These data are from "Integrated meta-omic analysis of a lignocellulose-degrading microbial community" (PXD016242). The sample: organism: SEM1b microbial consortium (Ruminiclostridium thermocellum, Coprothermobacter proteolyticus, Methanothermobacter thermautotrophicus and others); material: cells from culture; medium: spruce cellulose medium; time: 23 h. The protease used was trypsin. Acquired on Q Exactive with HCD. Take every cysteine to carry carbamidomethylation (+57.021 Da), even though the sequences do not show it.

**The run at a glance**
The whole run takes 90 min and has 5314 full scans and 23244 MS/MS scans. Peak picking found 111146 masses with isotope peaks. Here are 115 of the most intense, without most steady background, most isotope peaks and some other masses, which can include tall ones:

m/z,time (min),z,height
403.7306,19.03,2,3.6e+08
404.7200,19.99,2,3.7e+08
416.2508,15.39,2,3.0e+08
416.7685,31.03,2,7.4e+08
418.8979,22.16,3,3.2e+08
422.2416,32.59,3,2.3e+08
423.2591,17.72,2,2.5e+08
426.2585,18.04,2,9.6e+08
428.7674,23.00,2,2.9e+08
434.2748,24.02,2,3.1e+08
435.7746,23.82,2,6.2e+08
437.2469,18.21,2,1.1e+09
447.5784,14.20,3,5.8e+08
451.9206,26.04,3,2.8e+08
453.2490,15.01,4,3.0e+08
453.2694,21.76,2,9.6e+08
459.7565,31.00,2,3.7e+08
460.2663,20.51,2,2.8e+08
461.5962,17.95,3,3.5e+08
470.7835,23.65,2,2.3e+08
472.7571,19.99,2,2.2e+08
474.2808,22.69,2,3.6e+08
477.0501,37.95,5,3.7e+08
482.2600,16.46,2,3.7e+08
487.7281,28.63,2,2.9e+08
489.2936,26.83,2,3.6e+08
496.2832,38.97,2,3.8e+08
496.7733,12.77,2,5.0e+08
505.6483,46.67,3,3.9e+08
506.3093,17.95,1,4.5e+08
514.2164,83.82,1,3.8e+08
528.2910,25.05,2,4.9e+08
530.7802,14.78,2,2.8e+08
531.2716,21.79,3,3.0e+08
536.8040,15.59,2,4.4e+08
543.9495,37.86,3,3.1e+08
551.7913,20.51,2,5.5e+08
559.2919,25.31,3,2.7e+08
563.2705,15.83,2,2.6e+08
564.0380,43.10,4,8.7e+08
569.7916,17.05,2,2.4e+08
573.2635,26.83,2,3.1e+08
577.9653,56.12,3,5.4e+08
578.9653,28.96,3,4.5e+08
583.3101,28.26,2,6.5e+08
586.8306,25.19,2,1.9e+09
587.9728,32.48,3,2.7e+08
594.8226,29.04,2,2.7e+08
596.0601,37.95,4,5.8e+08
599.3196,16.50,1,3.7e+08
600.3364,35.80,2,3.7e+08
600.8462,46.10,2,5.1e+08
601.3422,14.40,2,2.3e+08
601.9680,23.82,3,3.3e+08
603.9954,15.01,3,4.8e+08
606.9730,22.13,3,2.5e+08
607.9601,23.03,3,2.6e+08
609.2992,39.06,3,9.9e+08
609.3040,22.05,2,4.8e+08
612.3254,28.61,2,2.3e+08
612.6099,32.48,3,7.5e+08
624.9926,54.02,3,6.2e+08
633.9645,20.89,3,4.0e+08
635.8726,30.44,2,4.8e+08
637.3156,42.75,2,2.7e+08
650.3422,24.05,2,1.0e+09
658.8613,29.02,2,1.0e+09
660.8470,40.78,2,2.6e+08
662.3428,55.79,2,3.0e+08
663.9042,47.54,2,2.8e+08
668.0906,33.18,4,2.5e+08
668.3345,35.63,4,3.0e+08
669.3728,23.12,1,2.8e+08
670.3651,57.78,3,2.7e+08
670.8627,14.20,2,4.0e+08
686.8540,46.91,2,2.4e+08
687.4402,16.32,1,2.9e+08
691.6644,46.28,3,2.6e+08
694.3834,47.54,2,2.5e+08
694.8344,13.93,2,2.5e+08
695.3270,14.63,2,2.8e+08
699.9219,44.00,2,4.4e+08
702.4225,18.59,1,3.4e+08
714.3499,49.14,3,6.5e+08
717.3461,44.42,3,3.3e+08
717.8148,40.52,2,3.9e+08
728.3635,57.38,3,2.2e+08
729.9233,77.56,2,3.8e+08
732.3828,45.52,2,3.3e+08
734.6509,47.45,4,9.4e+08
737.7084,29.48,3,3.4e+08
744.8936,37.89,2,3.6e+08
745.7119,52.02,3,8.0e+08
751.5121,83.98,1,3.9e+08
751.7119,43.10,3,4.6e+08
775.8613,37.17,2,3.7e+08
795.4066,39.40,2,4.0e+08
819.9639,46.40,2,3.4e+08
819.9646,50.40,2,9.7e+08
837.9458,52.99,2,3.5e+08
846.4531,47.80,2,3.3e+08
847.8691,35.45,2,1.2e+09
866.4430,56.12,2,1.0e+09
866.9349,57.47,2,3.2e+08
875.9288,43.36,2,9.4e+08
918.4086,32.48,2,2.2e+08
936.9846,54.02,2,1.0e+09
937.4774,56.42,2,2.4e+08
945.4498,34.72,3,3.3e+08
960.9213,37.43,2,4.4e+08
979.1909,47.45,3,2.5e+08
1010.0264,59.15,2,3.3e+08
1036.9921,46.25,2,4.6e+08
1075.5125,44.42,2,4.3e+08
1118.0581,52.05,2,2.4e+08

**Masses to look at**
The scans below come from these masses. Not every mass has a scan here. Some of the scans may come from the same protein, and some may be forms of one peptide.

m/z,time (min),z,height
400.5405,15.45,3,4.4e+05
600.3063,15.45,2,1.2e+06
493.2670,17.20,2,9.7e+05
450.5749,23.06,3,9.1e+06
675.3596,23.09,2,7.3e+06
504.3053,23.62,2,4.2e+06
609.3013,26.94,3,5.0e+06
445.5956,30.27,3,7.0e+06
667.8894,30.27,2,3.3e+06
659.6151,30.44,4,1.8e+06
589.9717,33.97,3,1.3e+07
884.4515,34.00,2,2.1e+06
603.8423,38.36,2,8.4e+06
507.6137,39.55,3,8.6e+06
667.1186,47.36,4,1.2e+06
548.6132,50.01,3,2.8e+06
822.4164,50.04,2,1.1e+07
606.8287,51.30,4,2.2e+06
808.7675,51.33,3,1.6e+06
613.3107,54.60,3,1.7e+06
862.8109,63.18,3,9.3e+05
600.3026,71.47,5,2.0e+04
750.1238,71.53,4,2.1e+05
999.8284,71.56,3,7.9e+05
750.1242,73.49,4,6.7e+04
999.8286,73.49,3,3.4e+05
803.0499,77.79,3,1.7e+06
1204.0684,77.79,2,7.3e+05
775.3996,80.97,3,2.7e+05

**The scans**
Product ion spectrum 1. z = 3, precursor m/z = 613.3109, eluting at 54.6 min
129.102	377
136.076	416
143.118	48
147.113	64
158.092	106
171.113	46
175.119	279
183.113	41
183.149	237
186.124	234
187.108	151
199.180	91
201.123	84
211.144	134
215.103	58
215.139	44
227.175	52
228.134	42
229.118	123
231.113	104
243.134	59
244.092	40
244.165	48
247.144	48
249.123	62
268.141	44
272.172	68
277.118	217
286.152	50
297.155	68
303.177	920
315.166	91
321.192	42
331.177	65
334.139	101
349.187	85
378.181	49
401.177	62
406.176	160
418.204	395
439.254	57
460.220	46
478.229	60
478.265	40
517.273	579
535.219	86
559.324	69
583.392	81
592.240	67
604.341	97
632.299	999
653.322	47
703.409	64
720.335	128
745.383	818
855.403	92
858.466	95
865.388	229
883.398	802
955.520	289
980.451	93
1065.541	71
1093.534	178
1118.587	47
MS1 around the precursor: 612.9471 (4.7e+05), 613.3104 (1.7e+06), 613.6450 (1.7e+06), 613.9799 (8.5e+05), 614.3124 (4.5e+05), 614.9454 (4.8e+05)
Fragment matches: -
Peptide: unknown

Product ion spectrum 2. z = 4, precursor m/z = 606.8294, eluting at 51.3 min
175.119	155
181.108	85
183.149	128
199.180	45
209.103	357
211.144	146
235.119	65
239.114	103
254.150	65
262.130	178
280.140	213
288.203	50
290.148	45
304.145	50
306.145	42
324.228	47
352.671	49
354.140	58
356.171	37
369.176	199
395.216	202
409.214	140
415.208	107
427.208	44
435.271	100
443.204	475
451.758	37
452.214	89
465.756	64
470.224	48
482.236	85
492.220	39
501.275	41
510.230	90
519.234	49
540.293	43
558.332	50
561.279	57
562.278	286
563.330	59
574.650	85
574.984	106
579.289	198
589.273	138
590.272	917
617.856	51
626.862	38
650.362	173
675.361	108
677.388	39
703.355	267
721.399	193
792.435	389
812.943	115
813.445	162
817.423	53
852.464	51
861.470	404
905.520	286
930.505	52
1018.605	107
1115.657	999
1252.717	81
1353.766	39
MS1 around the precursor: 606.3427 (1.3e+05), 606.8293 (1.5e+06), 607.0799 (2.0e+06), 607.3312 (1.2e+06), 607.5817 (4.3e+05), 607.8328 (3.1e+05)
Fragment matches:
mz,ion
175.12,y1
181.11,a2
183.15,int(LP-CO)
209.10,b2
211.14,int(LP)
235.12,int(HP)
239.11,int(TH)
254.15,int(PGV)
262.13,b3-H2O
280.14,b3
288.20,y2
306.15,int(AAY)
324.23,int(PLI)
354.14,int(DTH)
369.18,int(PGVD)
415.21,a4
435.27,y3
443.20,b4
470.22,int(PGVDT)
558.33,y10 2+
562.28,a5
563.33,y4
574.65,y16 3+
574.98,y16 3+ isotope
590.27,b5
617.86,y11-H2O 2+
626.86,y11 2+
650.36,y5
675.36,a6
677.39,y12 2+
703.36,b6
721.40,y6
792.44,y7
812.94,y15 2+
813.45,y15 2+ isotope
861.47,y16 2+
905.52,y8
1018.61,y9
1115.66,y10
1252.72,y11
1353.77,y12
Peptide: HAAYFLPGVDTHPLIAASQFLR
Reliability: 99%

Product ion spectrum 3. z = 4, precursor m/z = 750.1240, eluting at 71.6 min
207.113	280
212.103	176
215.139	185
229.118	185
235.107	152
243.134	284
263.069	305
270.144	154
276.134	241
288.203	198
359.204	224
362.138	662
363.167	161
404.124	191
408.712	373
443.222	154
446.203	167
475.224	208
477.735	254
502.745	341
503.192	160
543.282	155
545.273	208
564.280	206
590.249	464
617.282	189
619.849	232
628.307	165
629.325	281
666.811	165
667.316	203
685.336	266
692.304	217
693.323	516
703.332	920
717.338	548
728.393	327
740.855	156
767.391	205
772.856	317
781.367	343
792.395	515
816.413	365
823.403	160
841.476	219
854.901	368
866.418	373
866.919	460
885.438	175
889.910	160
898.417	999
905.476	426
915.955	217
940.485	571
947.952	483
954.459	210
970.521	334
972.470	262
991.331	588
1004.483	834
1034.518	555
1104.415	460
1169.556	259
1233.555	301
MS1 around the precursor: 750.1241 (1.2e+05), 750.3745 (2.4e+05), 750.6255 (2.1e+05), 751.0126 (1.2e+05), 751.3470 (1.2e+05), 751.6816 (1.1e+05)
Fragment matches:
mz,ion
207.11,int(SF-CO)
229.12,int(LD)
235.11,int(SF)
263.07,b2
276.13,int(FQ)
359.20,y3
362.14,b3
363.17,int(SFQ)
443.22,int(QTVN)
475.22,b4
502.75,y9 2+
590.25,b5
617.28,y11 2+
628.31,y6-CH4SO
666.81,y12 2+
667.32,y12 2+ isotope
685.34,y13-CH4SO 2+
692.30,y6
703.33,b6
717.34,y13 2+
772.86,y14-NH3 2+
781.37,y14 2+
816.41,b7
854.90,y15 2+
866.42,y16-CH4SO 2+
866.92,y16-CH4SO 2+ isotope
885.44,b8-H2O
889.91,y16-NH3 2+
898.42,y16 2+
915.96,y17-CH4SO 2+
940.49,y9-CH4SO
947.95,y17 2+
972.47,b9-H2O
1004.48,y9
1169.56,y11-CH4SO
1233.56,y11
Peptide: M[Oxidation]DVLDLLSSLVSFQTVNDPSKGEM[Oxidation]PSR
Reliability: 99%

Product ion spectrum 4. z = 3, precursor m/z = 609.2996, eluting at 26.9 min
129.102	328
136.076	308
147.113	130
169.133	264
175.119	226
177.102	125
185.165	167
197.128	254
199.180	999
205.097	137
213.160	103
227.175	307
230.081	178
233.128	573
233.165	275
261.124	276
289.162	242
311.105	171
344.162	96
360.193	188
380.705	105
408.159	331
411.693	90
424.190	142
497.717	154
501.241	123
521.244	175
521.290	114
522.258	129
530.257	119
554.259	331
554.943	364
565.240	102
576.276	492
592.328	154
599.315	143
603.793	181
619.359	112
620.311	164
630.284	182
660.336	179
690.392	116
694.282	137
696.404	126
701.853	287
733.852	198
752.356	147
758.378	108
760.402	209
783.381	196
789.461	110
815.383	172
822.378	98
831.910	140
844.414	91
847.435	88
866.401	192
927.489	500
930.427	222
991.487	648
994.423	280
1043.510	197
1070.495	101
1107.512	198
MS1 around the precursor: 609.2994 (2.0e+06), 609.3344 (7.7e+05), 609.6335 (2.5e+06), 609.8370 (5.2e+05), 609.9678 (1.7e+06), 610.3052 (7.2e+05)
Fragment matches:
mz,ion
136.08,Imm-Y
169.13,a2
175.12,y1
197.13,b2
289.16,y2
360.19,b3
408.16,int(PYM[Oxidation])
411.69,y6 2+
424.19,int(YM[Oxidation]L)
497.72,y8 2+
501.24,y4-CH4SO
521.24,int(PYM[Oxidation]L)
522.26,y9-CH4SO 2+
554.26,y9 2+
565.24,y4
576.28,y14 3+
603.79,y10 2+
620.31,b5
630.28,y5-CH4SO
660.34,y11 2+
694.28,y5
701.85,y12-CH4SO 2+
733.85,y12 2+
758.38,y6-CH4SO
783.38,y13-CH4SO 2+
815.38,y13 2+
822.38,y6
930.43,y8-CH4SO
994.42,y8
1043.51,y9-CH4SO
1107.51,y9
Peptide: VPYM[Oxidation]LVIGDKEM[Oxidation]ENR
Reliability: 99%

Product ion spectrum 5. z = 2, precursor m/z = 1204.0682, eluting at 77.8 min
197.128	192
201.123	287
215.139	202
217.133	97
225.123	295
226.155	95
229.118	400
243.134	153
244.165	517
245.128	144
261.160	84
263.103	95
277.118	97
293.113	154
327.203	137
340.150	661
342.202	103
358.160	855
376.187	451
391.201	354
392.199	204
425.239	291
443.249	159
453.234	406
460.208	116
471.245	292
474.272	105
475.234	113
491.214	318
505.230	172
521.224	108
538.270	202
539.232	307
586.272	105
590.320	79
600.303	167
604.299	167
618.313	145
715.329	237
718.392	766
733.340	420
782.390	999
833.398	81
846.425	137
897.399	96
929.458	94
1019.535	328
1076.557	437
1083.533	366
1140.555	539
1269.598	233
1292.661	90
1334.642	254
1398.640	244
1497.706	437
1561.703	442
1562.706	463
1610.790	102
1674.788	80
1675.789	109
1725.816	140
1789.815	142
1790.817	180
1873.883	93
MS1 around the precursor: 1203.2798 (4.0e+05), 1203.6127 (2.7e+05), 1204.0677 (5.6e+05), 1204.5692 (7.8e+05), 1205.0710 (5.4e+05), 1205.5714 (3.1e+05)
Fragment matches:
mz,ion
201.12,int(LD-CO)
215.14,a2
217.13,int(FP-CO)
225.12,b2-H2O
226.16,y2-H2O
229.12,int(LD)
243.13,b2
244.17,y2
245.13,int(FP)
261.16,int(LF)
263.10,int(FD)
293.11,int(YE)
327.20,y3-CH4SO
340.15,b3-H2O
342.20,int(LDL)
358.16,b3
376.19,int(DLF)
391.20,y3
392.20,int(FPF)
443.25,a4
453.23,b4-H2O
471.25,b4
474.27,y4-CH4SO
491.21,int(DLFD)
521.22,int(DIYE)
538.27,y4
539.23,int(PFFM[Oxidation])
590.32,a5
600.30,b5-H2O
618.31,b5
715.33,b6-H2O
718.39,y6-CH4SO
733.34,b6
782.39,y6
846.43,b7
929.46,y7
1019.54,y9-CH4SO
1076.56,y10-CH4SO
1083.53,y9
1140.56,y10
1269.60,y11
1334.64,y12-CH4SO
1398.64,y12
1497.71,y13-CH4SO
1561.70,y13
1562.71,y13 isotope
1610.79,y14-CH4SO
1674.79,y14
1675.79,y14 isotope
1725.82,y15-CH4SO
1789.82,y15
1790.82,y15 isotope
Peptide: ELDLFDIYEEGPGFPFFM[Oxidation]PK
Reliability: 99%

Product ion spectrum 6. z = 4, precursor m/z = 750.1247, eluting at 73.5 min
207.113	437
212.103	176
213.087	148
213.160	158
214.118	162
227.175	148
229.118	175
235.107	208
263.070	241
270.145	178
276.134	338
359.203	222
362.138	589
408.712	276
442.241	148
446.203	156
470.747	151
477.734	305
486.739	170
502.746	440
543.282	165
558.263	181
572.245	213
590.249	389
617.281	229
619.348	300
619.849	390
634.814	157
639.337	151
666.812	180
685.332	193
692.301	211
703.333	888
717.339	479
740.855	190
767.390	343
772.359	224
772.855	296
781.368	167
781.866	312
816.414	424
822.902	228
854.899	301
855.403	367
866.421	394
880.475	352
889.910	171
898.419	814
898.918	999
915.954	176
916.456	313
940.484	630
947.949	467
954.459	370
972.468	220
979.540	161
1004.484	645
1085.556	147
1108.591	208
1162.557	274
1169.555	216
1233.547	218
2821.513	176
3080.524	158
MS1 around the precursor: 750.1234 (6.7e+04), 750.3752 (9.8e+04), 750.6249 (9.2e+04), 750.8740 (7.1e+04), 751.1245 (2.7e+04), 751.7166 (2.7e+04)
The same precursor as scan 3, but 2 min later. Recurring here: scan 3's y11, y11 2+, y12 2+, y13 2+, y14 2+, y15 2+, y16 2+ and y17 2+.
Fragment matches:
mz,ion
207.11,int(SF-CO)
213.09,int(DP)
213.16,int(VL)
214.12,int(VN)
227.18,int(LL)
229.12,int(LD)
235.11,int(SF)
263.07,b2
276.13,int(FQ)
359.20,y3
362.14,b3
442.24,y4-CH4SO
470.75,y9-CH4SO 2+
502.75,y9 2+
590.25,b5
617.28,y11 2+
634.81,y12-CH4SO 2+
639.34,b6-CH4SO
666.81,y12 2+
692.30,y6
703.33,b6
717.34,y13 2+
772.36,y14-H2O 2+
772.86,y14-NH3 2+
781.37,y14 2+
781.87,y14 2+ isotope
816.41,b7
822.90,y15-CH4SO 2+
854.90,y15 2+
855.40,y15 2+ isotope
866.42,y16-CH4SO 2+
889.91,y16-NH3 2+
898.42,y16 2+
898.92,y16 2+ isotope
915.95,y17-CH4SO 2+
916.46,y17-CH4SO 2+ isotope
940.48,y9-CH4SO
947.95,y17 2+
972.47,b9-H2O
1004.48,y9
1085.56,b10-H2O
1169.56,y11-CH4SO
1233.55,y11
Peptide: M[Oxidation]DVLDLLSSLVSFQTVNDPSKGEM[Oxidation]PSR
Reliability: 99%

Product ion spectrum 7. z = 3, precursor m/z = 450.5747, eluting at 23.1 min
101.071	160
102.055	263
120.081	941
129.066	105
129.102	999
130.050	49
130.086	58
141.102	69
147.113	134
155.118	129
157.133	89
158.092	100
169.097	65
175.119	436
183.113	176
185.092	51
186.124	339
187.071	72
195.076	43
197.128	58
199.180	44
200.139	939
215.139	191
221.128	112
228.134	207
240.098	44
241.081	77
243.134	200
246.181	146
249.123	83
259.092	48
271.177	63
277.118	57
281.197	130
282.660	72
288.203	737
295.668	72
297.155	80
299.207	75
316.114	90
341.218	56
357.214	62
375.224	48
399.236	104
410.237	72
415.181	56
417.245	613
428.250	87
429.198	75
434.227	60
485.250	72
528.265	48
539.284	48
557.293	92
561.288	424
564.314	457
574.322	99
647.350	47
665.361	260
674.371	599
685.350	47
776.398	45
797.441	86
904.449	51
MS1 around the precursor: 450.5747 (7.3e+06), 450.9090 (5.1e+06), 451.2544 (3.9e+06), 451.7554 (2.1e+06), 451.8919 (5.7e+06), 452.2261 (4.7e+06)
Fragment matches:
mz,ion
101.07,Imm-Q
102.06,Imm-E
120.08,Imm-F
141.10,b3-H2O 2+
158.09,y1-NH3
169.10,b2-NH3
175.12,y1
186.12,b2
215.14,int(LE-CO)
221.13,int(TF-CO)
241.08,int(EE-H2O)
243.13,int(LE)
249.12,int(TF)
259.09,int(EE)
271.18,y2-NH3
277.12,int(FE)
281.20,b3-H2O
282.66,y4 2+
288.20,y2
299.21,b3
399.24,y3-H2O
410.24,b4-H2O
417.25,y3
428.25,b4
539.28,b5-H2O
557.29,b5
564.31,y4
647.35,y5-H2O
665.36,y5
685.35,b6
776.40,y6-NH3
904.45,y7-H2O
Peptide: GKLEEQTFEIR
Reliability: 99%

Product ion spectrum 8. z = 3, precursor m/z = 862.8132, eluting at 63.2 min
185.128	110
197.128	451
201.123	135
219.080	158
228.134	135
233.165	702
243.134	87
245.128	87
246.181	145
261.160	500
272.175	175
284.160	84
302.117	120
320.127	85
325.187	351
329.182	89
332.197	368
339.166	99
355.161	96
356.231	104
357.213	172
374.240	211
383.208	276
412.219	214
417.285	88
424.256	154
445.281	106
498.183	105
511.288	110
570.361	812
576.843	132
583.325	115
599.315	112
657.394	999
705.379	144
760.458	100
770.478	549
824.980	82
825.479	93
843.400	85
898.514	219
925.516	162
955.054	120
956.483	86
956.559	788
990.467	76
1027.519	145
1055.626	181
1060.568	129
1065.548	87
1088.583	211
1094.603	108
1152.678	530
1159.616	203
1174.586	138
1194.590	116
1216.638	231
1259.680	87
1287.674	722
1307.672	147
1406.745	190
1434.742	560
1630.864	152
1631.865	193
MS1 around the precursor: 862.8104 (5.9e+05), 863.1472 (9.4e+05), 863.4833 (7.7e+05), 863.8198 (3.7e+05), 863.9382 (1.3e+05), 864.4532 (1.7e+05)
Fragment matches:
mz,ion
185.13,int(IA)
197.13,int(PV)
201.12,int(LS)
228.13,int(VQ)
233.17,a2
245.13,int(FP)
246.18,y2
261.16,b2
284.16,int(SPV)
325.19,int(PVQ)
332.20,b3
356.23,y3-H2O
357.21,y3-NH3
374.24,y3
383.21,int(PVW)
412.22,int(SPVQ)
417.29,a4
424.26,int(PVQV)
445.28,b4
570.36,y5
576.84,y10 2+
583.33,int(PVWLS)
657.39,y6
770.48,y7
925.52,b8
956.56,y8
1055.63,y9
1088.58,b9
1152.68,y10
1159.62,b10
1216.64,b11
1259.68,a12
1287.67,b12
1406.75,a13
1434.74,b13
1630.86,b15
1631.87,b15 isotope
Peptide: FIAILTEHYAGAFPVWLSPVQVK
Reliability: 99%

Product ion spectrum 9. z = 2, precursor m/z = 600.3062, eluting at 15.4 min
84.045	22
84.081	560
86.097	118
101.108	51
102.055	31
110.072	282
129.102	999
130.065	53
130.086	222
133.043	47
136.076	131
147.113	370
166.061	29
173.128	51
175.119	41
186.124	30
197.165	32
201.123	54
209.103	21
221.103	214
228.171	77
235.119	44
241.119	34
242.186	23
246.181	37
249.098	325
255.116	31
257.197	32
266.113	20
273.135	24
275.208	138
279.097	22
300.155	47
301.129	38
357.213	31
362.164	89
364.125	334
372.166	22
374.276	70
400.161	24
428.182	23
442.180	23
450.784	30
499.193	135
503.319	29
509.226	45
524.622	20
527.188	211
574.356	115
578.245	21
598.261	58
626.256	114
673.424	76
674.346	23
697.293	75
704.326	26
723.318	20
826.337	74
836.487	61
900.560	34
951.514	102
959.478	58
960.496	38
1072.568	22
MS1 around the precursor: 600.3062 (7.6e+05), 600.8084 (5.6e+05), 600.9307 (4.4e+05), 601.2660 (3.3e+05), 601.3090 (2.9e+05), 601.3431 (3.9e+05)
Fragment matches:
mz,ion
84.05,a1
84.08,Imm-K-NH3
101.11,Imm-K
102.06,Imm-E
110.07,Imm-H
129.10,y1-H2O
130.09,y1-NH3
136.08,Imm-Y
147.11,y1
221.10,a2
228.17,int(VK)
249.10,b2
257.20,y2-H2O
275.21,y2
279.10,int(DY)
300.16,int(VAE)
357.21,int(EVK)
364.13,b3
374.28,y3
499.19,a4
503.32,y4
527.19,b4
574.36,y5
598.26,a5
626.26,b5
673.42,y6
697.29,b6
826.34,b7
836.49,y7
951.51,y8
Peptide: [Gln->pyro-Glu]-QHDYVAEVKK
Reliability: 99%

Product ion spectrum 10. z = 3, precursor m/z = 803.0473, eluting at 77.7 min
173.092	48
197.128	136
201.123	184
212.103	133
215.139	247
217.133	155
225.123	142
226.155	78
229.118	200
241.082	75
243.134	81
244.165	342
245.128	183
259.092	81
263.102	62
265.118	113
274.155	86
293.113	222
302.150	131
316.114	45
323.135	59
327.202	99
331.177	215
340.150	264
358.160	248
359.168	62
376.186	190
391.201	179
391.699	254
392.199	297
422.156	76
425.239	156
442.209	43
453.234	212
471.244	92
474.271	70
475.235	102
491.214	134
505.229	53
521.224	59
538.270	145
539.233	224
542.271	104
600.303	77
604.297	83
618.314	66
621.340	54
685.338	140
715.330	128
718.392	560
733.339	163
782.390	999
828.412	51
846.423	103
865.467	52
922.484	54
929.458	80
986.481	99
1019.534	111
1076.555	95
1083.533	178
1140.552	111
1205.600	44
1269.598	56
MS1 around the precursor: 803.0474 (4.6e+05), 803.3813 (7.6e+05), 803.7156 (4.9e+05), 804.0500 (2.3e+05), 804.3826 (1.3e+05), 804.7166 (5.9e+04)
The same neutral mass as scan 5, in a different charge state and at about the same time. Shared peaks include scan 5's y2, y3, y4, y6, y7, y9, y10 and y11.
Fragment matches:
mz,ion
201.12,int(LD-CO)
212.10,int(GPG)
215.14,a2
217.13,int(FP-CO)
225.12,b2-H2O
226.16,y2-H2O
229.12,int(LD)
241.08,int(EE-H2O)
243.13,b2
244.17,y2
245.13,int(FP)
259.09,int(EE)
263.10,int(FD)
265.12,int(YE-CO)
293.11,int(YE)
302.15,int(PGF)
316.11,int(EEG)
327.20,y3-CH4SO
340.15,b3-H2O
358.16,b3
359.17,int(GPGF)
376.19,int(DLF)
391.20,y3
391.70,y6 2+
392.20,int(FPF)
422.16,int(YEE)
453.23,b4-H2O
471.24,b4
474.27,y4-CH4SO
491.21,int(DLFD)
521.22,int(DIYE)
538.27,y4
539.23,int(PFFM[Oxidation])
542.27,y9 2+
600.30,b5-H2O
618.31,b5
621.34,y5-CH4SO
685.34,y5
715.33,b6-H2O
718.39,y6-CH4SO
733.34,b6
782.39,y6
828.41,b7-H2O
846.42,b7
922.48,y8-CH4SO
929.46,y7
986.48,y8
1019.53,y9-CH4SO
1076.56,y10-CH4SO
1083.53,y9
1140.55,y10
1205.60,y11-CH4SO
1269.60,y11
Peptide: ELDLFDIYEEGPGFPFFM[Oxidation]PK
Reliability: 99%

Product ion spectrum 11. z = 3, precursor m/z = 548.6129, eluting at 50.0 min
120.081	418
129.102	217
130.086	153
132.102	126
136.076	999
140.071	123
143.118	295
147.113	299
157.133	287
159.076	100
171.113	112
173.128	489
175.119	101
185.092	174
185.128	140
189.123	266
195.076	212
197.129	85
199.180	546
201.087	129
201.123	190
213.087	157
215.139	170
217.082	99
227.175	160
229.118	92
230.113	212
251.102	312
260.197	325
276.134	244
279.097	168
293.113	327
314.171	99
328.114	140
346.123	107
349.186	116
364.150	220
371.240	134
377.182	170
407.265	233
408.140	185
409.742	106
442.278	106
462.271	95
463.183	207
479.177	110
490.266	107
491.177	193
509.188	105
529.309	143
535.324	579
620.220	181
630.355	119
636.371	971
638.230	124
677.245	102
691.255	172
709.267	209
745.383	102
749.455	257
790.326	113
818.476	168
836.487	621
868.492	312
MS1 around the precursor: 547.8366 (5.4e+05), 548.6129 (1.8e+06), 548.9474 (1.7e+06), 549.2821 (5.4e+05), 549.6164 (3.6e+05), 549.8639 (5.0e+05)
Fragment matches:
mz,ion
120.08,Imm-F
129.10,y1-H2O
130.09,y1-NH3
136.08,Imm-Y
143.12,int(AV-CO)
147.11,y1
159.08,int(TG)
171.11,int(AV)
173.13,int(SL-CO)
197.13,int(LT-H2O)
201.09,int(EA)
201.12,int(SL)
213.09,b2-H2O
215.14,int(LT)
217.08,int(TD)
230.11,int(TGA)
251.10,int(DY-CO)
260.20,y2
276.13,int(GAF)
279.10,int(DY)
293.11,int(YE)
328.11,b3-H2O
346.12,b3
364.15,int(YEA)
377.18,int(TGAF)
407.27,y3
408.14,int(DYE)
409.74,y8-H2O 2+
479.18,int(DYEA)
491.18,b4-H2O
509.19,b4
535.32,y5
620.22,b5-H2O
636.37,y6
638.23,b5
691.26,b6-H2O
709.27,b6
749.46,y7
790.33,b7-H2O
818.48,y8-H2O
836.49,y8
Peptide: ETDYEAVSLTGAFLK
Reliability: 99%
Likely interfering peptide: AIEILDELDTSAPVR, 3+, precursor 547.96. Ions: y1 175.12, b2 185.13, b3 314.17, y3 371.24, y4 442.28, y5 529.31, y6 630.36, y7 745.38

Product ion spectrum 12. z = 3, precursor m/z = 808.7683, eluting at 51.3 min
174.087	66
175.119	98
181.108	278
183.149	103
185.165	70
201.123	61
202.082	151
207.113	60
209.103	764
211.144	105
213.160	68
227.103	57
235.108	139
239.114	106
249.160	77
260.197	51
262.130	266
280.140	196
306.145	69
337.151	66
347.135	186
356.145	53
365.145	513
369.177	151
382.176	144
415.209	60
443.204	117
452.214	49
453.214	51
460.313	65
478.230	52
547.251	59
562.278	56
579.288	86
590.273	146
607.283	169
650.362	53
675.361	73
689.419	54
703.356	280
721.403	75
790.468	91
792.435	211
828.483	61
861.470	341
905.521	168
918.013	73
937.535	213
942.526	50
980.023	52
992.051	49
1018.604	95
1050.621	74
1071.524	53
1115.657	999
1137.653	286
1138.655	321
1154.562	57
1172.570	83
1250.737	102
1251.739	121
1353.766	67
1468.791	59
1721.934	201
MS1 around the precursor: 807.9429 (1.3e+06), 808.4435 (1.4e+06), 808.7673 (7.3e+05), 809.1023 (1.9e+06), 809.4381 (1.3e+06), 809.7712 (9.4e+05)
Same neutral mass as scan 2, at another charge and at about the same time. The peaks in common include that scan's y5, y6, y7, y8, y9, y10, y12 and y16 2+.
Fragment matches:
mz,ion
175.12,y1
181.11,a2
183.15,int(LP-CO)
207.11,int(AY-CO)
209.10,b2
211.14,int(LP)
235.11,int(AY)
239.11,int(TH)
262.13,b3-H2O
280.14,b3
306.15,int(AAY)
369.18,int(PGVD)
382.18,int(AYF)
415.21,a4
443.20,b4
453.21,int(AAYF)
562.28,a5
590.27,b5
607.28,int(PGVDTH)
650.36,y5
675.36,a6
703.36,b6
721.40,y6
792.44,y7
861.47,y16 2+
905.52,y8
918.01,y17 2+
1018.60,y9
1071.52,b10
1115.66,y10
1154.56,b11-H2O
1172.57,b11
1353.77,y12
1468.79,y13
1721.93,y16
Peptide: HAAYFLPGVDTHPLIAASQFLR
Reliability: 99%

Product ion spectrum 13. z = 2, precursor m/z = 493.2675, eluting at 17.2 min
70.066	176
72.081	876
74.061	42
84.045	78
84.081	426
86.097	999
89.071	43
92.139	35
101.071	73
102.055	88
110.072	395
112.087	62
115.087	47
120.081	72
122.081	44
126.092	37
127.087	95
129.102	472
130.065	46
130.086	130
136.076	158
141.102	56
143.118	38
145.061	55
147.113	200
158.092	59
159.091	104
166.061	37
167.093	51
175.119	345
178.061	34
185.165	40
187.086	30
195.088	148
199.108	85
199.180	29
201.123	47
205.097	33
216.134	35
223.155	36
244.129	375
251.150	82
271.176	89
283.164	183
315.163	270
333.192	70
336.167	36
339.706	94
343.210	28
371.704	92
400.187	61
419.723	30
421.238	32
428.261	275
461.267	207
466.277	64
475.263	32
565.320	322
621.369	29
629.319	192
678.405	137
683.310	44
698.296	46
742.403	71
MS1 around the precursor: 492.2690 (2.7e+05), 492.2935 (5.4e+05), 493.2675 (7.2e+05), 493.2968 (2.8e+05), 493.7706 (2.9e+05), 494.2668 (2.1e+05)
Fragment matches:
mz,ion
72.08,Imm-V
86.10,Imm-L/I
110.07,Imm-H
112.09,Imm-R-NH3
145.06,b2
158.09,y1-NH3
167.09,int(HG-CO)
175.12,y1
195.09,int(HG)
216.13,a3
223.16,int(LH-CO)
244.13,b3
251.15,int(LH)
283.16,y5-CH4SO 2+
315.16,y5 2+
339.71,y6-CH4SO 2+
371.70,y6 2+
421.24,y7 2+
428.26,y4-CH4SO
461.27,p-CH4SO 2+
565.32,y5-CH4SO
629.32,y5
678.41,y6-CH4SO
742.40,y6
Peptide: SGVLHGLM[Oxidation]R
Reliability: 95%

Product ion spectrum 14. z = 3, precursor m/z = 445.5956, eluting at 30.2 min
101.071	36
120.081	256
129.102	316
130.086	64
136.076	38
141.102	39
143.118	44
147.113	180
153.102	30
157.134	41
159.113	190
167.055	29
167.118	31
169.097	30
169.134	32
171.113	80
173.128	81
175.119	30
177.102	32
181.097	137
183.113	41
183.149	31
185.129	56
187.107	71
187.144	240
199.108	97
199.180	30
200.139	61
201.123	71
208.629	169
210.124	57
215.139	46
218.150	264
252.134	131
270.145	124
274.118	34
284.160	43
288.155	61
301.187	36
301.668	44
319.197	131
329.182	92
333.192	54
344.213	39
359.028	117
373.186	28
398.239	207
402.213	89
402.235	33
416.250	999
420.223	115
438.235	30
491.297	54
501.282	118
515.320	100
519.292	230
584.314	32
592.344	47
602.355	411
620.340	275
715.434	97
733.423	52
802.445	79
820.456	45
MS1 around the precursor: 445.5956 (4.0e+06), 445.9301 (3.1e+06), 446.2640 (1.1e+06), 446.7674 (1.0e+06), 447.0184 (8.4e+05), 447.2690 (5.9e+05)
Fragment matches:
mz,ion
120.08,Imm-F
129.10,y1-H2O
130.09,y1-NH3
147.11,y1
159.11,int(SV-CO)
169.10,b2-NH3
171.11,int(PT-CO)
181.10,int(PT-H2O)
187.11,int(SV)
187.14,int(TI-CO)
199.11,int(PT)
200.14,y2-H2O
201.12,y2-NH3
208.63,y4 2+
215.14,int(TI)
218.15,y2
252.13,int(PTA-H2O)
270.15,int(PTA)
284.16,int(SVP)
288.16,int(SVT)
301.19,y3-H2O
301.67,b6-H2O 2+
319.20,y3
333.19,b3
398.24,y4-H2O
402.21,b4-H2O
416.25,y4
420.22,b4
491.30,a5
501.28,b5-H2O
515.32,y5
519.29,b5
592.34,a6
602.36,y6
620.34,b6
715.43,y7
733.42,b7
802.45,b8-H2O
820.46,b8
Peptide: KGFSVTISVPTAK
Reliability: 99%

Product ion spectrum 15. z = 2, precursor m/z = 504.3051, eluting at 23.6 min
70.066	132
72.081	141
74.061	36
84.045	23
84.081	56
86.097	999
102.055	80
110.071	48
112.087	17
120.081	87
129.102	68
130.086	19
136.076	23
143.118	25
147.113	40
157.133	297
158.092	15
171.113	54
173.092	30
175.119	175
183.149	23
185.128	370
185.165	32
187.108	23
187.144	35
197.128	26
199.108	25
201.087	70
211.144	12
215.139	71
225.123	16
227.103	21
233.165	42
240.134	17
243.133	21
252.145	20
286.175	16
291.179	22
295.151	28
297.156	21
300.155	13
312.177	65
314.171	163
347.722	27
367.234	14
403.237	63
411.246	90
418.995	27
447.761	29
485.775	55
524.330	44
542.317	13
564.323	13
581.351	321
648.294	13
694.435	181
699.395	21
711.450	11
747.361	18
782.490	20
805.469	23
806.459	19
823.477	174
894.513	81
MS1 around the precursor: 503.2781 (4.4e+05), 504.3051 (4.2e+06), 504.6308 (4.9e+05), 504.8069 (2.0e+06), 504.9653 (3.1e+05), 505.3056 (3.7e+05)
Fragment matches:
mz,ion
72.08,Imm-V
84.05,Imm-E-H2O
86.10,Imm-L/I
102.06,Imm-E
110.07,Imm-H
112.09,Imm-R-NH3
143.12,int(LG-CO)
157.13,a2
158.09,y1-NH3
171.11,int(LG)
173.09,int(AE-CO)
175.12,y1
185.13,b2
201.09,int(AE)
215.14,int(EL-CO)
225.12,int(EL-H2O)
243.13,int(EL)
286.18,a3
291.18,y5 2+
295.15,y2-NH3
300.16,int(ELG)
312.18,y2
314.17,b3
347.72,y6 2+
403.24,y7-H2O 2+
411.25,y3
447.76,y8 2+
524.33,y4
564.32,y5-NH3
581.35,y5
694.44,y6
805.47,y7-H2O
823.48,y7
894.51,y8
Peptide: LAELGLVHR
Reliability: 99%

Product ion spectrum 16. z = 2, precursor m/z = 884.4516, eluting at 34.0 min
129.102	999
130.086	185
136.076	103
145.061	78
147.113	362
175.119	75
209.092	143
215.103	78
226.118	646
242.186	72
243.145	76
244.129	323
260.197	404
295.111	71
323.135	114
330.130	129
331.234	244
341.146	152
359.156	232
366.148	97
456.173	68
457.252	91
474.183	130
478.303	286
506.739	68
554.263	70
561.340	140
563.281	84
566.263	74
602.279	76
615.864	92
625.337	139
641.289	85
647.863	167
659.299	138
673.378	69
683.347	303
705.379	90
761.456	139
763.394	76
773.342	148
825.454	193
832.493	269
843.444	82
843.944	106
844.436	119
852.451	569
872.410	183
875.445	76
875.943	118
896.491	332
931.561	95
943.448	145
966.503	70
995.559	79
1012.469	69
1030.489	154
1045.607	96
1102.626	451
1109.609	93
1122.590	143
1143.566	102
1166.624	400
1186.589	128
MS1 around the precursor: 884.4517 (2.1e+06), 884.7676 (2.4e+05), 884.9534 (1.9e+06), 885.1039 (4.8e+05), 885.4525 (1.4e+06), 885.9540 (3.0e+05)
Fragment matches:
mz,ion
129.10,y1-H2O
130.09,y1-NH3
145.06,b2
147.11,y1
215.10,int(VD)
226.12,b3-H2O
242.19,y2-H2O
244.13,b3
260.20,y2
295.11,int(M[Oxidation]F)
330.13,int(VDD)
331.23,y3
341.15,b4-H2O
359.16,b4
366.15,int(M[Oxidation]FA)
456.17,b5-H2O
474.18,b5
478.30,y4
506.74,b11-H2O 2+
561.34,y5-CH4SO
563.28,b12-H2O 2+
602.28,b6
615.86,y12-CH4SO 2+
625.34,y5
641.29,b7-H2O
647.86,y12 2+
659.30,b7
673.38,y13-CH4SO 2+
705.38,y13 2+
761.46,y7-CH4SO
773.34,b8
825.45,y7
832.49,y8-CH4SO
852.45,p-CH4SO 2+
872.41,b9
875.45,p-H2O 2+
875.94,p-NH3 2+
896.49,y8
931.56,y9-CH4SO
943.45,b10
995.56,y9
1012.47,b11-H2O
1030.49,b11
1045.61,y10-CH4SO
1102.63,y11-CH4SO
1109.61,y10
1143.57,b12
1166.62,y11
Peptide: GSVDDKGNVASLM[Oxidation]FALK
Reliability: 99%

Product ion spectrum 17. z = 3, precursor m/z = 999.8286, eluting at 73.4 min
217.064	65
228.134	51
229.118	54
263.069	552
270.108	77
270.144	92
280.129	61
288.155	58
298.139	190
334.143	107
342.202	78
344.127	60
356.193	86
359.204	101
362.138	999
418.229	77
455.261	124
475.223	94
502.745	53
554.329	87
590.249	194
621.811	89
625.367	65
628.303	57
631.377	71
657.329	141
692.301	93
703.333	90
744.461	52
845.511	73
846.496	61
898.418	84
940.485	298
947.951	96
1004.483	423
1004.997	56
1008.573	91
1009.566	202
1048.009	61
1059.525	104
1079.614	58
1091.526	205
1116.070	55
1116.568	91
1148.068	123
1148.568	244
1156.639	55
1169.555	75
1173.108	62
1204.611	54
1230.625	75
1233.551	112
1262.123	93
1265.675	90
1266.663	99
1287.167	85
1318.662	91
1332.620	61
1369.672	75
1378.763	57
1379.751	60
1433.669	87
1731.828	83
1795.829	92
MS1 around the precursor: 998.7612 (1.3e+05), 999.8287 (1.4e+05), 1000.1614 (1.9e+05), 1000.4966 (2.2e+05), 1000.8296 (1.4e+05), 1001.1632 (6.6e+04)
Same neutral mass as scan 3, at another charge, but 2 min later. Recurring here: scan 3's b6, y3, y6, y9, y9 2+, y11, y16 2+ and y17 2+.
Fragment matches:
mz,ion
229.12,int(LD)
263.07,b2
270.14,int(LSS-H2O)
288.16,int(LSS)
298.14,b3-CH4SO
334.14,a3
342.20,int(LDL)
344.13,b3-H2O
359.20,y3
362.14,b3
475.22,b4
502.75,y9 2+
590.25,b5
628.30,y6-CH4SO
692.30,y6
703.33,b6
898.42,y16 2+
940.49,y9-CH4SO
947.95,y17 2+
1004.48,y9
1048.01,y19 2+
1059.53,y20-CH4SO 2+
1091.53,y20 2+
1116.07,y21-CH4SO 2+
1116.57,y21-CH4SO 2+ isotope
1148.07,y21 2+
1148.57,y21 2+ isotope
1169.56,y11-CH4SO
1204.61,y22 2+
1233.55,y11
1262.12,y23 2+
1318.66,y24 2+
1332.62,y12
1369.67,y13-CH4SO
1433.67,y13
1731.83,y16-CH4SO
1795.83,y16
Peptide: M[Oxidation]DVLDLLSSLVSFQTVNDPSKGEM[Oxidation]PSR
Reliability: 99%

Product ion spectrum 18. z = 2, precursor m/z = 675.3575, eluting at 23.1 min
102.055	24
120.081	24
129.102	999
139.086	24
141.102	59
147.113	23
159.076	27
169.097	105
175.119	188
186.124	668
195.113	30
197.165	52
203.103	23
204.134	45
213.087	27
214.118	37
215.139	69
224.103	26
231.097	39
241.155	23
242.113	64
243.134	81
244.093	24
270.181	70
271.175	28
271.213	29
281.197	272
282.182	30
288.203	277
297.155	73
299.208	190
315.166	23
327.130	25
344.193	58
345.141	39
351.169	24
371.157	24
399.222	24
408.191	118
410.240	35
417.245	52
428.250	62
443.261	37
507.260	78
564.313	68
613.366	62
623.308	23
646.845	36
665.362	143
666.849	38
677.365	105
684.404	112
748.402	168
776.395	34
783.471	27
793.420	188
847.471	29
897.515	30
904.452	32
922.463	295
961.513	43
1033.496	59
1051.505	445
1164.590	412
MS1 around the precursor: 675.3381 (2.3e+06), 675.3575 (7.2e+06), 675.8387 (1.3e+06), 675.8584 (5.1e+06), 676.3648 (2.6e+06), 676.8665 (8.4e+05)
The same neutral mass as scan 7, in a different charge state and at about the same time. Recurring here: scan 7's b2, b3, b4, y1, y2, y3, y4 and y5.
Fragment matches:
mz,ion
102.06,Imm-E
120.08,Imm-F
169.10,b2-NH3
175.12,y1
186.12,b2
215.14,int(LE-CO)
243.13,int(LE)
271.18,y2-NH3
271.21,a3
281.20,b3-H2O
282.18,b3-NH3
288.20,y2
299.21,b3
410.24,b4-H2O
417.25,y3
428.25,b4
564.31,y4
646.85,y10 2+
665.36,y5
666.85,p-NH3 2+
776.40,y6-NH3
793.42,y6
904.45,y7-H2O
922.46,y7
1033.50,y8-H2O
1051.51,y8
1164.59,y9
Peptide: GKLEEQTFEIR
Reliability: 99%
Likely interfering peptide: ASTENVAGIVGM[Oxidation]GK, 2+, precursor 675.34. Ions: y1 147.11, b2 159.08, y2 204.13, y3 351.17, y4 408.19, y5 507.26, y7 677.37, y8 748.40, y9 847.47, y10 961.51

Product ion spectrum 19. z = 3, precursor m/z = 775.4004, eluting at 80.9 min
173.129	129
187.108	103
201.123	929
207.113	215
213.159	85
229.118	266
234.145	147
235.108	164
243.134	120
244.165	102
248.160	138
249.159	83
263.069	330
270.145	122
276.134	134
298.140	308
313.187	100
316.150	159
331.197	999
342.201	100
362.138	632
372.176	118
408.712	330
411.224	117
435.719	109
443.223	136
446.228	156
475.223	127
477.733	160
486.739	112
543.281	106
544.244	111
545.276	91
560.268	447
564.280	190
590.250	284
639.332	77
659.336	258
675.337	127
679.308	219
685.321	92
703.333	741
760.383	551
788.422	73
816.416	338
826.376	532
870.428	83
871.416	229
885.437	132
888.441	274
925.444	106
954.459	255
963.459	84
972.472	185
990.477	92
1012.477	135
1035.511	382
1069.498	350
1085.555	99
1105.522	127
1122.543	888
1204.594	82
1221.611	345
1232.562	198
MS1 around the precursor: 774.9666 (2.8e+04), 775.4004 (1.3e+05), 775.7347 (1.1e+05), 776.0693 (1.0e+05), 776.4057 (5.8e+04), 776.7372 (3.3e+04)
Relative to scan 17, this peptide measures about 673.28 Da lighter. Recurring here: that scan's b2, b3, b4, b5 and b6. Shifted by that mass: scan 17's y9 to 331.20 (y3 here), y11 to 560.27 (y5 here), y12 to 659.34 (y6 here), y13 to 760.38 (y7 here), y16 to 1122.54 (y10 here).
Fragment matches:
mz,ion
173.13,int(LS-CO)
187.11,int(VS)
201.12,int(LS)
207.11,int(SF-CO)
213.16,int(VL)
229.12,int(LD)
234.15,y2
235.11,int(SF)
263.07,b2
276.13,int(FQ)
298.14,b3-CH4SO
313.19,y3-H2O
331.20,y3
342.20,int(LDL)
362.14,b3
411.22,b4-CH4SO
435.72,y8-H2O 2+
443.22,int(QTVN)
446.23,y4
475.22,b4
560.27,y5
590.25,b5
639.33,b6-CH4SO
659.34,y6
675.34,a6
685.32,b6-H2O
703.33,b6
760.38,y7
788.42,a7
816.42,b7
870.43,y8-H2O
871.42,y8-NH3
885.44,b8-H2O
888.44,y8
972.47,b9-H2O
990.48,b9
1035.51,y9
1085.56,b10-H2O
1105.52,y10-NH3
1122.54,y10
1204.59,y11-NH3
1221.61,y11
Peptide: M[Oxidation]DVLDLLSSLVSFQTVNDPSK
Reliability: 99%

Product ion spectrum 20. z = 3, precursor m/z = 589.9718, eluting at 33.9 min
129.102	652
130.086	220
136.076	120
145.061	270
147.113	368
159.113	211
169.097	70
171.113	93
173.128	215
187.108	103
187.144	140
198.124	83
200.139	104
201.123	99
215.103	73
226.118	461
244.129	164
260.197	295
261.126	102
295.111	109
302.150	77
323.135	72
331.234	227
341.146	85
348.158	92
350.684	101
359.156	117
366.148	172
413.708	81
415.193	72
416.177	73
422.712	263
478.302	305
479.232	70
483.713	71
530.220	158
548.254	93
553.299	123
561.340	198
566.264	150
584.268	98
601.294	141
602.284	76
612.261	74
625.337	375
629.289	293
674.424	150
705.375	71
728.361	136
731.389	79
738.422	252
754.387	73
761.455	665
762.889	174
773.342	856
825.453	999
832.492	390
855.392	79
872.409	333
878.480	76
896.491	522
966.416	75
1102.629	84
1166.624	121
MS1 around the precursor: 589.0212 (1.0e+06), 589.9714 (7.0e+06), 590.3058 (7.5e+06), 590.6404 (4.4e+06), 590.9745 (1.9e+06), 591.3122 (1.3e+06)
Same neutral mass as scan 16, in a different charge state and at about the same time. Recurring here: that scan's y2, y3, y4, y5, y7, y8, y11 and y13 2+.
Fragment matches:
mz,ion
129.10,y1-H2O
130.09,y1-NH3
145.06,b2
147.11,y1
159.11,int(SV-CO)
169.10,int(SV-H2O)
171.11,int(VA)
173.13,int(SL-CO)
187.11,int(SV)
201.12,int(SL)
215.10,int(VD)
226.12,b3-H2O
244.13,b3
260.20,y2
261.13,int(LM[Oxidation])
295.11,int(M[Oxidation]F)
331.23,y3
341.15,b4-H2O
348.16,int(SLM[Oxidation])
359.16,b4
366.15,int(M[Oxidation]FA)
415.19,int(DKGN)
416.18,int(DDKG)
478.30,y4
479.23,int(LM[Oxidation]FA)
561.34,y5-CH4SO
584.27,b6-H2O
602.28,b6
625.34,y5
674.42,y6-CH4SO
705.38,y13 2+
738.42,y6
761.46,y7-CH4SO
762.89,y14 2+
773.34,b8
825.45,y7
832.49,y8-CH4SO
855.39,b9-NH3
872.41,b9
878.48,y8-H2O
896.49,y8
1102.63,y11-CH4SO
1166.62,y11
Peptide: GSVDDKGNVASLM[Oxidation]FALK
Reliability: 99%

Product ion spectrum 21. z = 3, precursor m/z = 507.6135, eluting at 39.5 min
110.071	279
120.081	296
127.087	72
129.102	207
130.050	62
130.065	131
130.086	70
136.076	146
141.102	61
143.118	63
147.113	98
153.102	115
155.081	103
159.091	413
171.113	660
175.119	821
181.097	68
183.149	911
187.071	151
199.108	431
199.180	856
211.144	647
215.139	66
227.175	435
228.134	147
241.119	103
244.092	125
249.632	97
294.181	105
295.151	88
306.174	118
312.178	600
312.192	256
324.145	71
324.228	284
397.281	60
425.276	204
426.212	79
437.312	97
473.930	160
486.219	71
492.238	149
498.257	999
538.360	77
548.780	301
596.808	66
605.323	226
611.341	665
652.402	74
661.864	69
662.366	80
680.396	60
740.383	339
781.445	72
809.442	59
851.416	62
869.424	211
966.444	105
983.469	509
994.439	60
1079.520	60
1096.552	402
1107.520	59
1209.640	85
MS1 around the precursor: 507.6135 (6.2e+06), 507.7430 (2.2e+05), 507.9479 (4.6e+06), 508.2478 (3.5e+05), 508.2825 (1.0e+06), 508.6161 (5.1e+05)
Fragment matches:
mz,ion
110.07,Imm-H
159.09,Imm-W
171.11,a2
175.12,y1
181.10,b2-H2O
183.15,int(PI-CO)
199.11,b2
199.18,int(II-CO)
211.14,int(PI)
227.18,int(II)
228.13,int(LN)
241.12,y3-NH3 2+
244.09,int(NE)
249.63,y3 2+
294.18,b3-H2O
295.15,y2-NH3
306.17,y4 2+
312.18,y2
312.19,b3
324.15,int(WH)
324.23,int(PII)
397.28,a4
425.28,b4
426.21,y6-H2O 2+
437.31,int(PIIL)
473.93,y11 3+
486.22,int(LNEE)
492.24,y7 2+
498.26,y3
538.36,b5
548.78,y8 2+
596.81,y9-NH3 2+
605.32,y9 2+
611.34,y4
652.40,b6
661.86,y10 2+
662.37,y10 2+ isotope
680.40,int(PIILNE)
740.38,y5
781.45,b7
851.42,y6-H2O
869.42,y6
966.44,y7-NH3
983.47,y7
1079.52,y8-NH3
1096.55,y8
1209.64,b10
Peptide: TPIILNEELWHR
Reliability: 99%

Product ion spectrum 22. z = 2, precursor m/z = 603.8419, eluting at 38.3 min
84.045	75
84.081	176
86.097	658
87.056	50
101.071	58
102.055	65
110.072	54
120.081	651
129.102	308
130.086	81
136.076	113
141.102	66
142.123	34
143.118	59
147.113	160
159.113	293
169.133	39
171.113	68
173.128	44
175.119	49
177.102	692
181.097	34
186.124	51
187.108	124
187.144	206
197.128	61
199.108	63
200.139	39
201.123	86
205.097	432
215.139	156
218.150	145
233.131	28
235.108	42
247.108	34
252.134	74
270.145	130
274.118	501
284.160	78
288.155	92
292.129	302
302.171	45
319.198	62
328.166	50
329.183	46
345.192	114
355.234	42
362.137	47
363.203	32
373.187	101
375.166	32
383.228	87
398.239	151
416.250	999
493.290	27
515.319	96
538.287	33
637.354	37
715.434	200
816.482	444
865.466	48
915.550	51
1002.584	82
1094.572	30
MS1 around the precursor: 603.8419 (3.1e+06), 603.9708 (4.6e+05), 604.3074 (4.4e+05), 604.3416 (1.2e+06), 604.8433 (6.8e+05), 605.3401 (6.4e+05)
Compared with scan 14, the neutral mass is about 128.10 Da lighter. Recurring here: that scan's y1, y2, y3, y4, y5 and y7. Shifted by that mass: that scan's b3 to 205.10 (b2 here), b4 to 292.13 (b3 here).
Fragment matches:
mz,ion
84.08,Imm-K-NH3
86.10,Imm-L/I
120.08,Imm-F
129.10,y1-H2O
130.09,y1-NH3
147.11,y1
159.11,int(SV-CO)
169.13,int(VP-CO)
171.11,int(PT-CO)
177.10,a2
181.10,int(PT-H2O)
187.11,int(SV)
187.14,int(TI-CO)
197.13,int(VP)
199.11,int(PT)
200.14,y2-H2O
201.12,y2-NH3
205.10,b2
215.14,int(TI)
218.15,y2
235.11,int(FS)
252.13,int(PTA-H2O)
270.15,int(PTA)
274.12,b3-H2O
284.16,int(SVP)
288.16,int(SVT)
292.13,b3
302.17,y3-NH3
319.20,y3
373.19,b4-H2O
398.24,y4-H2O
416.25,y4
515.32,y5
715.43,y7
816.48,y8
915.55,y9
1002.58,y10
Peptide: GFSVTISVPTAK
Reliability: 99%

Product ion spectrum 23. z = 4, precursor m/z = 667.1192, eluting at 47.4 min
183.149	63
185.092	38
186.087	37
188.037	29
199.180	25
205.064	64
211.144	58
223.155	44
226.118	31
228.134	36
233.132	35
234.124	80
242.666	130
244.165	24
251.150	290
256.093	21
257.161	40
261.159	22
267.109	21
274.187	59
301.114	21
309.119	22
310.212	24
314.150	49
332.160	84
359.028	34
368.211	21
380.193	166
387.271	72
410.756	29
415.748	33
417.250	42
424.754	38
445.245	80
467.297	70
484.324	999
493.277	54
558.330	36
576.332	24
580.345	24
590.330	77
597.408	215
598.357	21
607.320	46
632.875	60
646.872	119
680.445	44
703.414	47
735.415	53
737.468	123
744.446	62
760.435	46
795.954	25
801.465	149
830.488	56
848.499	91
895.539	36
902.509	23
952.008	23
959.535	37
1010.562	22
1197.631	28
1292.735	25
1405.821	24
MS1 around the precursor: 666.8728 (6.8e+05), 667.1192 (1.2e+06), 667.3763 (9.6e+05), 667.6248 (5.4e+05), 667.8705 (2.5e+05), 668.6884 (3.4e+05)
Fragment matches:
mz,ion
183.15,int(LP-CO)
185.09,int(PS)
186.09,int(NA)
205.06,int(GM[Oxidation])
211.14,int(LP)
223.16,a2
228.13,int(IN)
242.67,y4 2+
251.15,b2
257.16,y2-NH3
261.16,int(FL)
267.11,int(HE)
274.19,y2
301.11,int(NAD)
310.21,int(PIV)
314.15,int(PSF-H2O)
332.16,int(PSF)
368.21,b6 2+
380.19,b3
387.27,y3
415.75,b7-H2O 2+
424.75,b7 2+
445.25,int(LPSF)
467.30,y4-NH3
484.32,y4
493.28,b4
558.33,int(PSFLI)
590.33,b10 2+
597.41,y5
607.32,b5
646.87,b11 2+
680.45,y6-CH4SO
703.41,b12 2+
735.42,b6
737.47,y7-CH4SO
744.45,y6
760.44,b13 2+
795.95,b14 2+
801.47,y7
830.49,b7-H2O
848.50,b7
895.54,y9-CH4SO
902.51,y8
952.01,b18-H2O 2+
959.54,y9
1010.56,y10-CH4SO
1292.74,b11
1405.82,b12
Peptide: LHEINKLPSFLINADGTGM[Oxidation]IPIVR picked at isotope +1
Reliability: 99%

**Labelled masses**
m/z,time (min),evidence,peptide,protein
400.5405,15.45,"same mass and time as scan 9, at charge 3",[Gln->pyro-Glu]-QHDYVAEVKK,thrS
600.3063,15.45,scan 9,[Gln->pyro-Glu]-QHDYVAEVKK,thrS
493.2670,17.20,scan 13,SGVLHGLM[Oxidation]R,thrS
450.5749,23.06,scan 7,GKLEEQTFEIR,Succinyl-diaminopimelate desuccinylase (B5Y693)
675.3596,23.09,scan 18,GKLEEQTFEIR,Succinyl-diaminopimelate desuccinylase (B5Y693)
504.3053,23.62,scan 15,LAELGLVHR,thrS
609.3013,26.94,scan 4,VPYM[Oxidation]LVIGDKEM[Oxidation]ENR,thrS
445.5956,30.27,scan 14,KGFSVTISVPTAK,Succinyl-diaminopimelate desuccinylase (B5Y693)
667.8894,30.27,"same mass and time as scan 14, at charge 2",KGFSVTISVPTAK,Succinyl-diaminopimelate desuccinylase (B5Y693)
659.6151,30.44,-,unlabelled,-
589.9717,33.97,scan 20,GSVDDKGNVASLM[Oxidation]FALK,Succinyl-diaminopimelate desuccinylase (B5Y693)
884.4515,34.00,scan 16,GSVDDKGNVASLM[Oxidation]FALK,Succinyl-diaminopimelate desuccinylase (B5Y693)
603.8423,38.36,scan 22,GFSVTISVPTAK,Succinyl-diaminopimelate desuccinylase (B5Y693)
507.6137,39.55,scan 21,TPIILNEELWHR,thrS
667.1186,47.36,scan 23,LHEINKLPSFLINADGTGM[Oxidation]IPIVR picked at isotope +1,Succinyl-diaminopimelate desuccinylase (B5Y693)
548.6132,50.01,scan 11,ETDYEAVSLTGAFLK,Succinyl-diaminopimelate desuccinylase (B5Y693)
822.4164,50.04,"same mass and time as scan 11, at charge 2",ETDYEAVSLTGAFLK,Succinyl-diaminopimelate desuccinylase (B5Y693)
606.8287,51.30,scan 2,HAAYFLPGVDTHPLIAASQFLR,Succinyl-diaminopimelate desuccinylase (B5Y693)
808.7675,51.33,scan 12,HAAYFLPGVDTHPLIAASQFLR,Succinyl-diaminopimelate desuccinylase (B5Y693)
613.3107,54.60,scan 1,unlabelled,-
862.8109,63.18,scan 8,FIAILTEHYAGAFPVWLSPVQVK,thrS
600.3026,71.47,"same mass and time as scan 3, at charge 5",M[Oxidation]DVLDLLSSLVSFQTVNDPSKGEM[Oxidation]PSR,Succinyl-diaminopimelate desuccinylase (B5Y693)
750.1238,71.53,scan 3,M[Oxidation]DVLDLLSSLVSFQTVNDPSKGEM[Oxidation]PSR,Succinyl-diaminopimelate desuccinylase (B5Y693)
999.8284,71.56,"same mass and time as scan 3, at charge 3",M[Oxidation]DVLDLLSSLVSFQTVNDPSKGEM[Oxidation]PSR,Succinyl-diaminopimelate desuccinylase (B5Y693)
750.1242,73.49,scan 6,M[Oxidation]DVLDLLSSLVSFQTVNDPSKGEM[Oxidation]PSR,Succinyl-diaminopimelate desuccinylase (B5Y693)
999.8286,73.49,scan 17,M[Oxidation]DVLDLLSSLVSFQTVNDPSKGEM[Oxidation]PSR,Succinyl-diaminopimelate desuccinylase (B5Y693)
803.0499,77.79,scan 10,ELDLFDIYEEGPGFPFFM[Oxidation]PK,thrS
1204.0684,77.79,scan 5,ELDLFDIYEEGPGFPFFM[Oxidation]PK,thrS
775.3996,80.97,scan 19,M[Oxidation]DVLDLLSSLVSFQTVNDPSK,Succinyl-diaminopimelate desuccinylase (B5Y693)

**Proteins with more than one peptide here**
- Scans 2, 3, 6, 7, 11, 12, 14, 16, 17, 18, 19, 20, 22 and 23: 9 peptides of Succinyl-diaminopimelate desuccinylase (COPRO5265_1515, B5Y693, Coprothermobacter proteolyticus). These scans cover residues 1-27, 100-116, 149-172, 175-187, 192-202 and 210-246 of its 441 residues.
- Scans 4, 5, 8, 9, 10, 13, 15 and 21: 7 peptides of Threonine--tRNA ligase (thrS, A3DET1, Acetivibrio thermocellus). These scans cover residues 249-268, 294-305, 354-362, 366-374, 519-541, 549-558 and 588-602 of its 635 residues.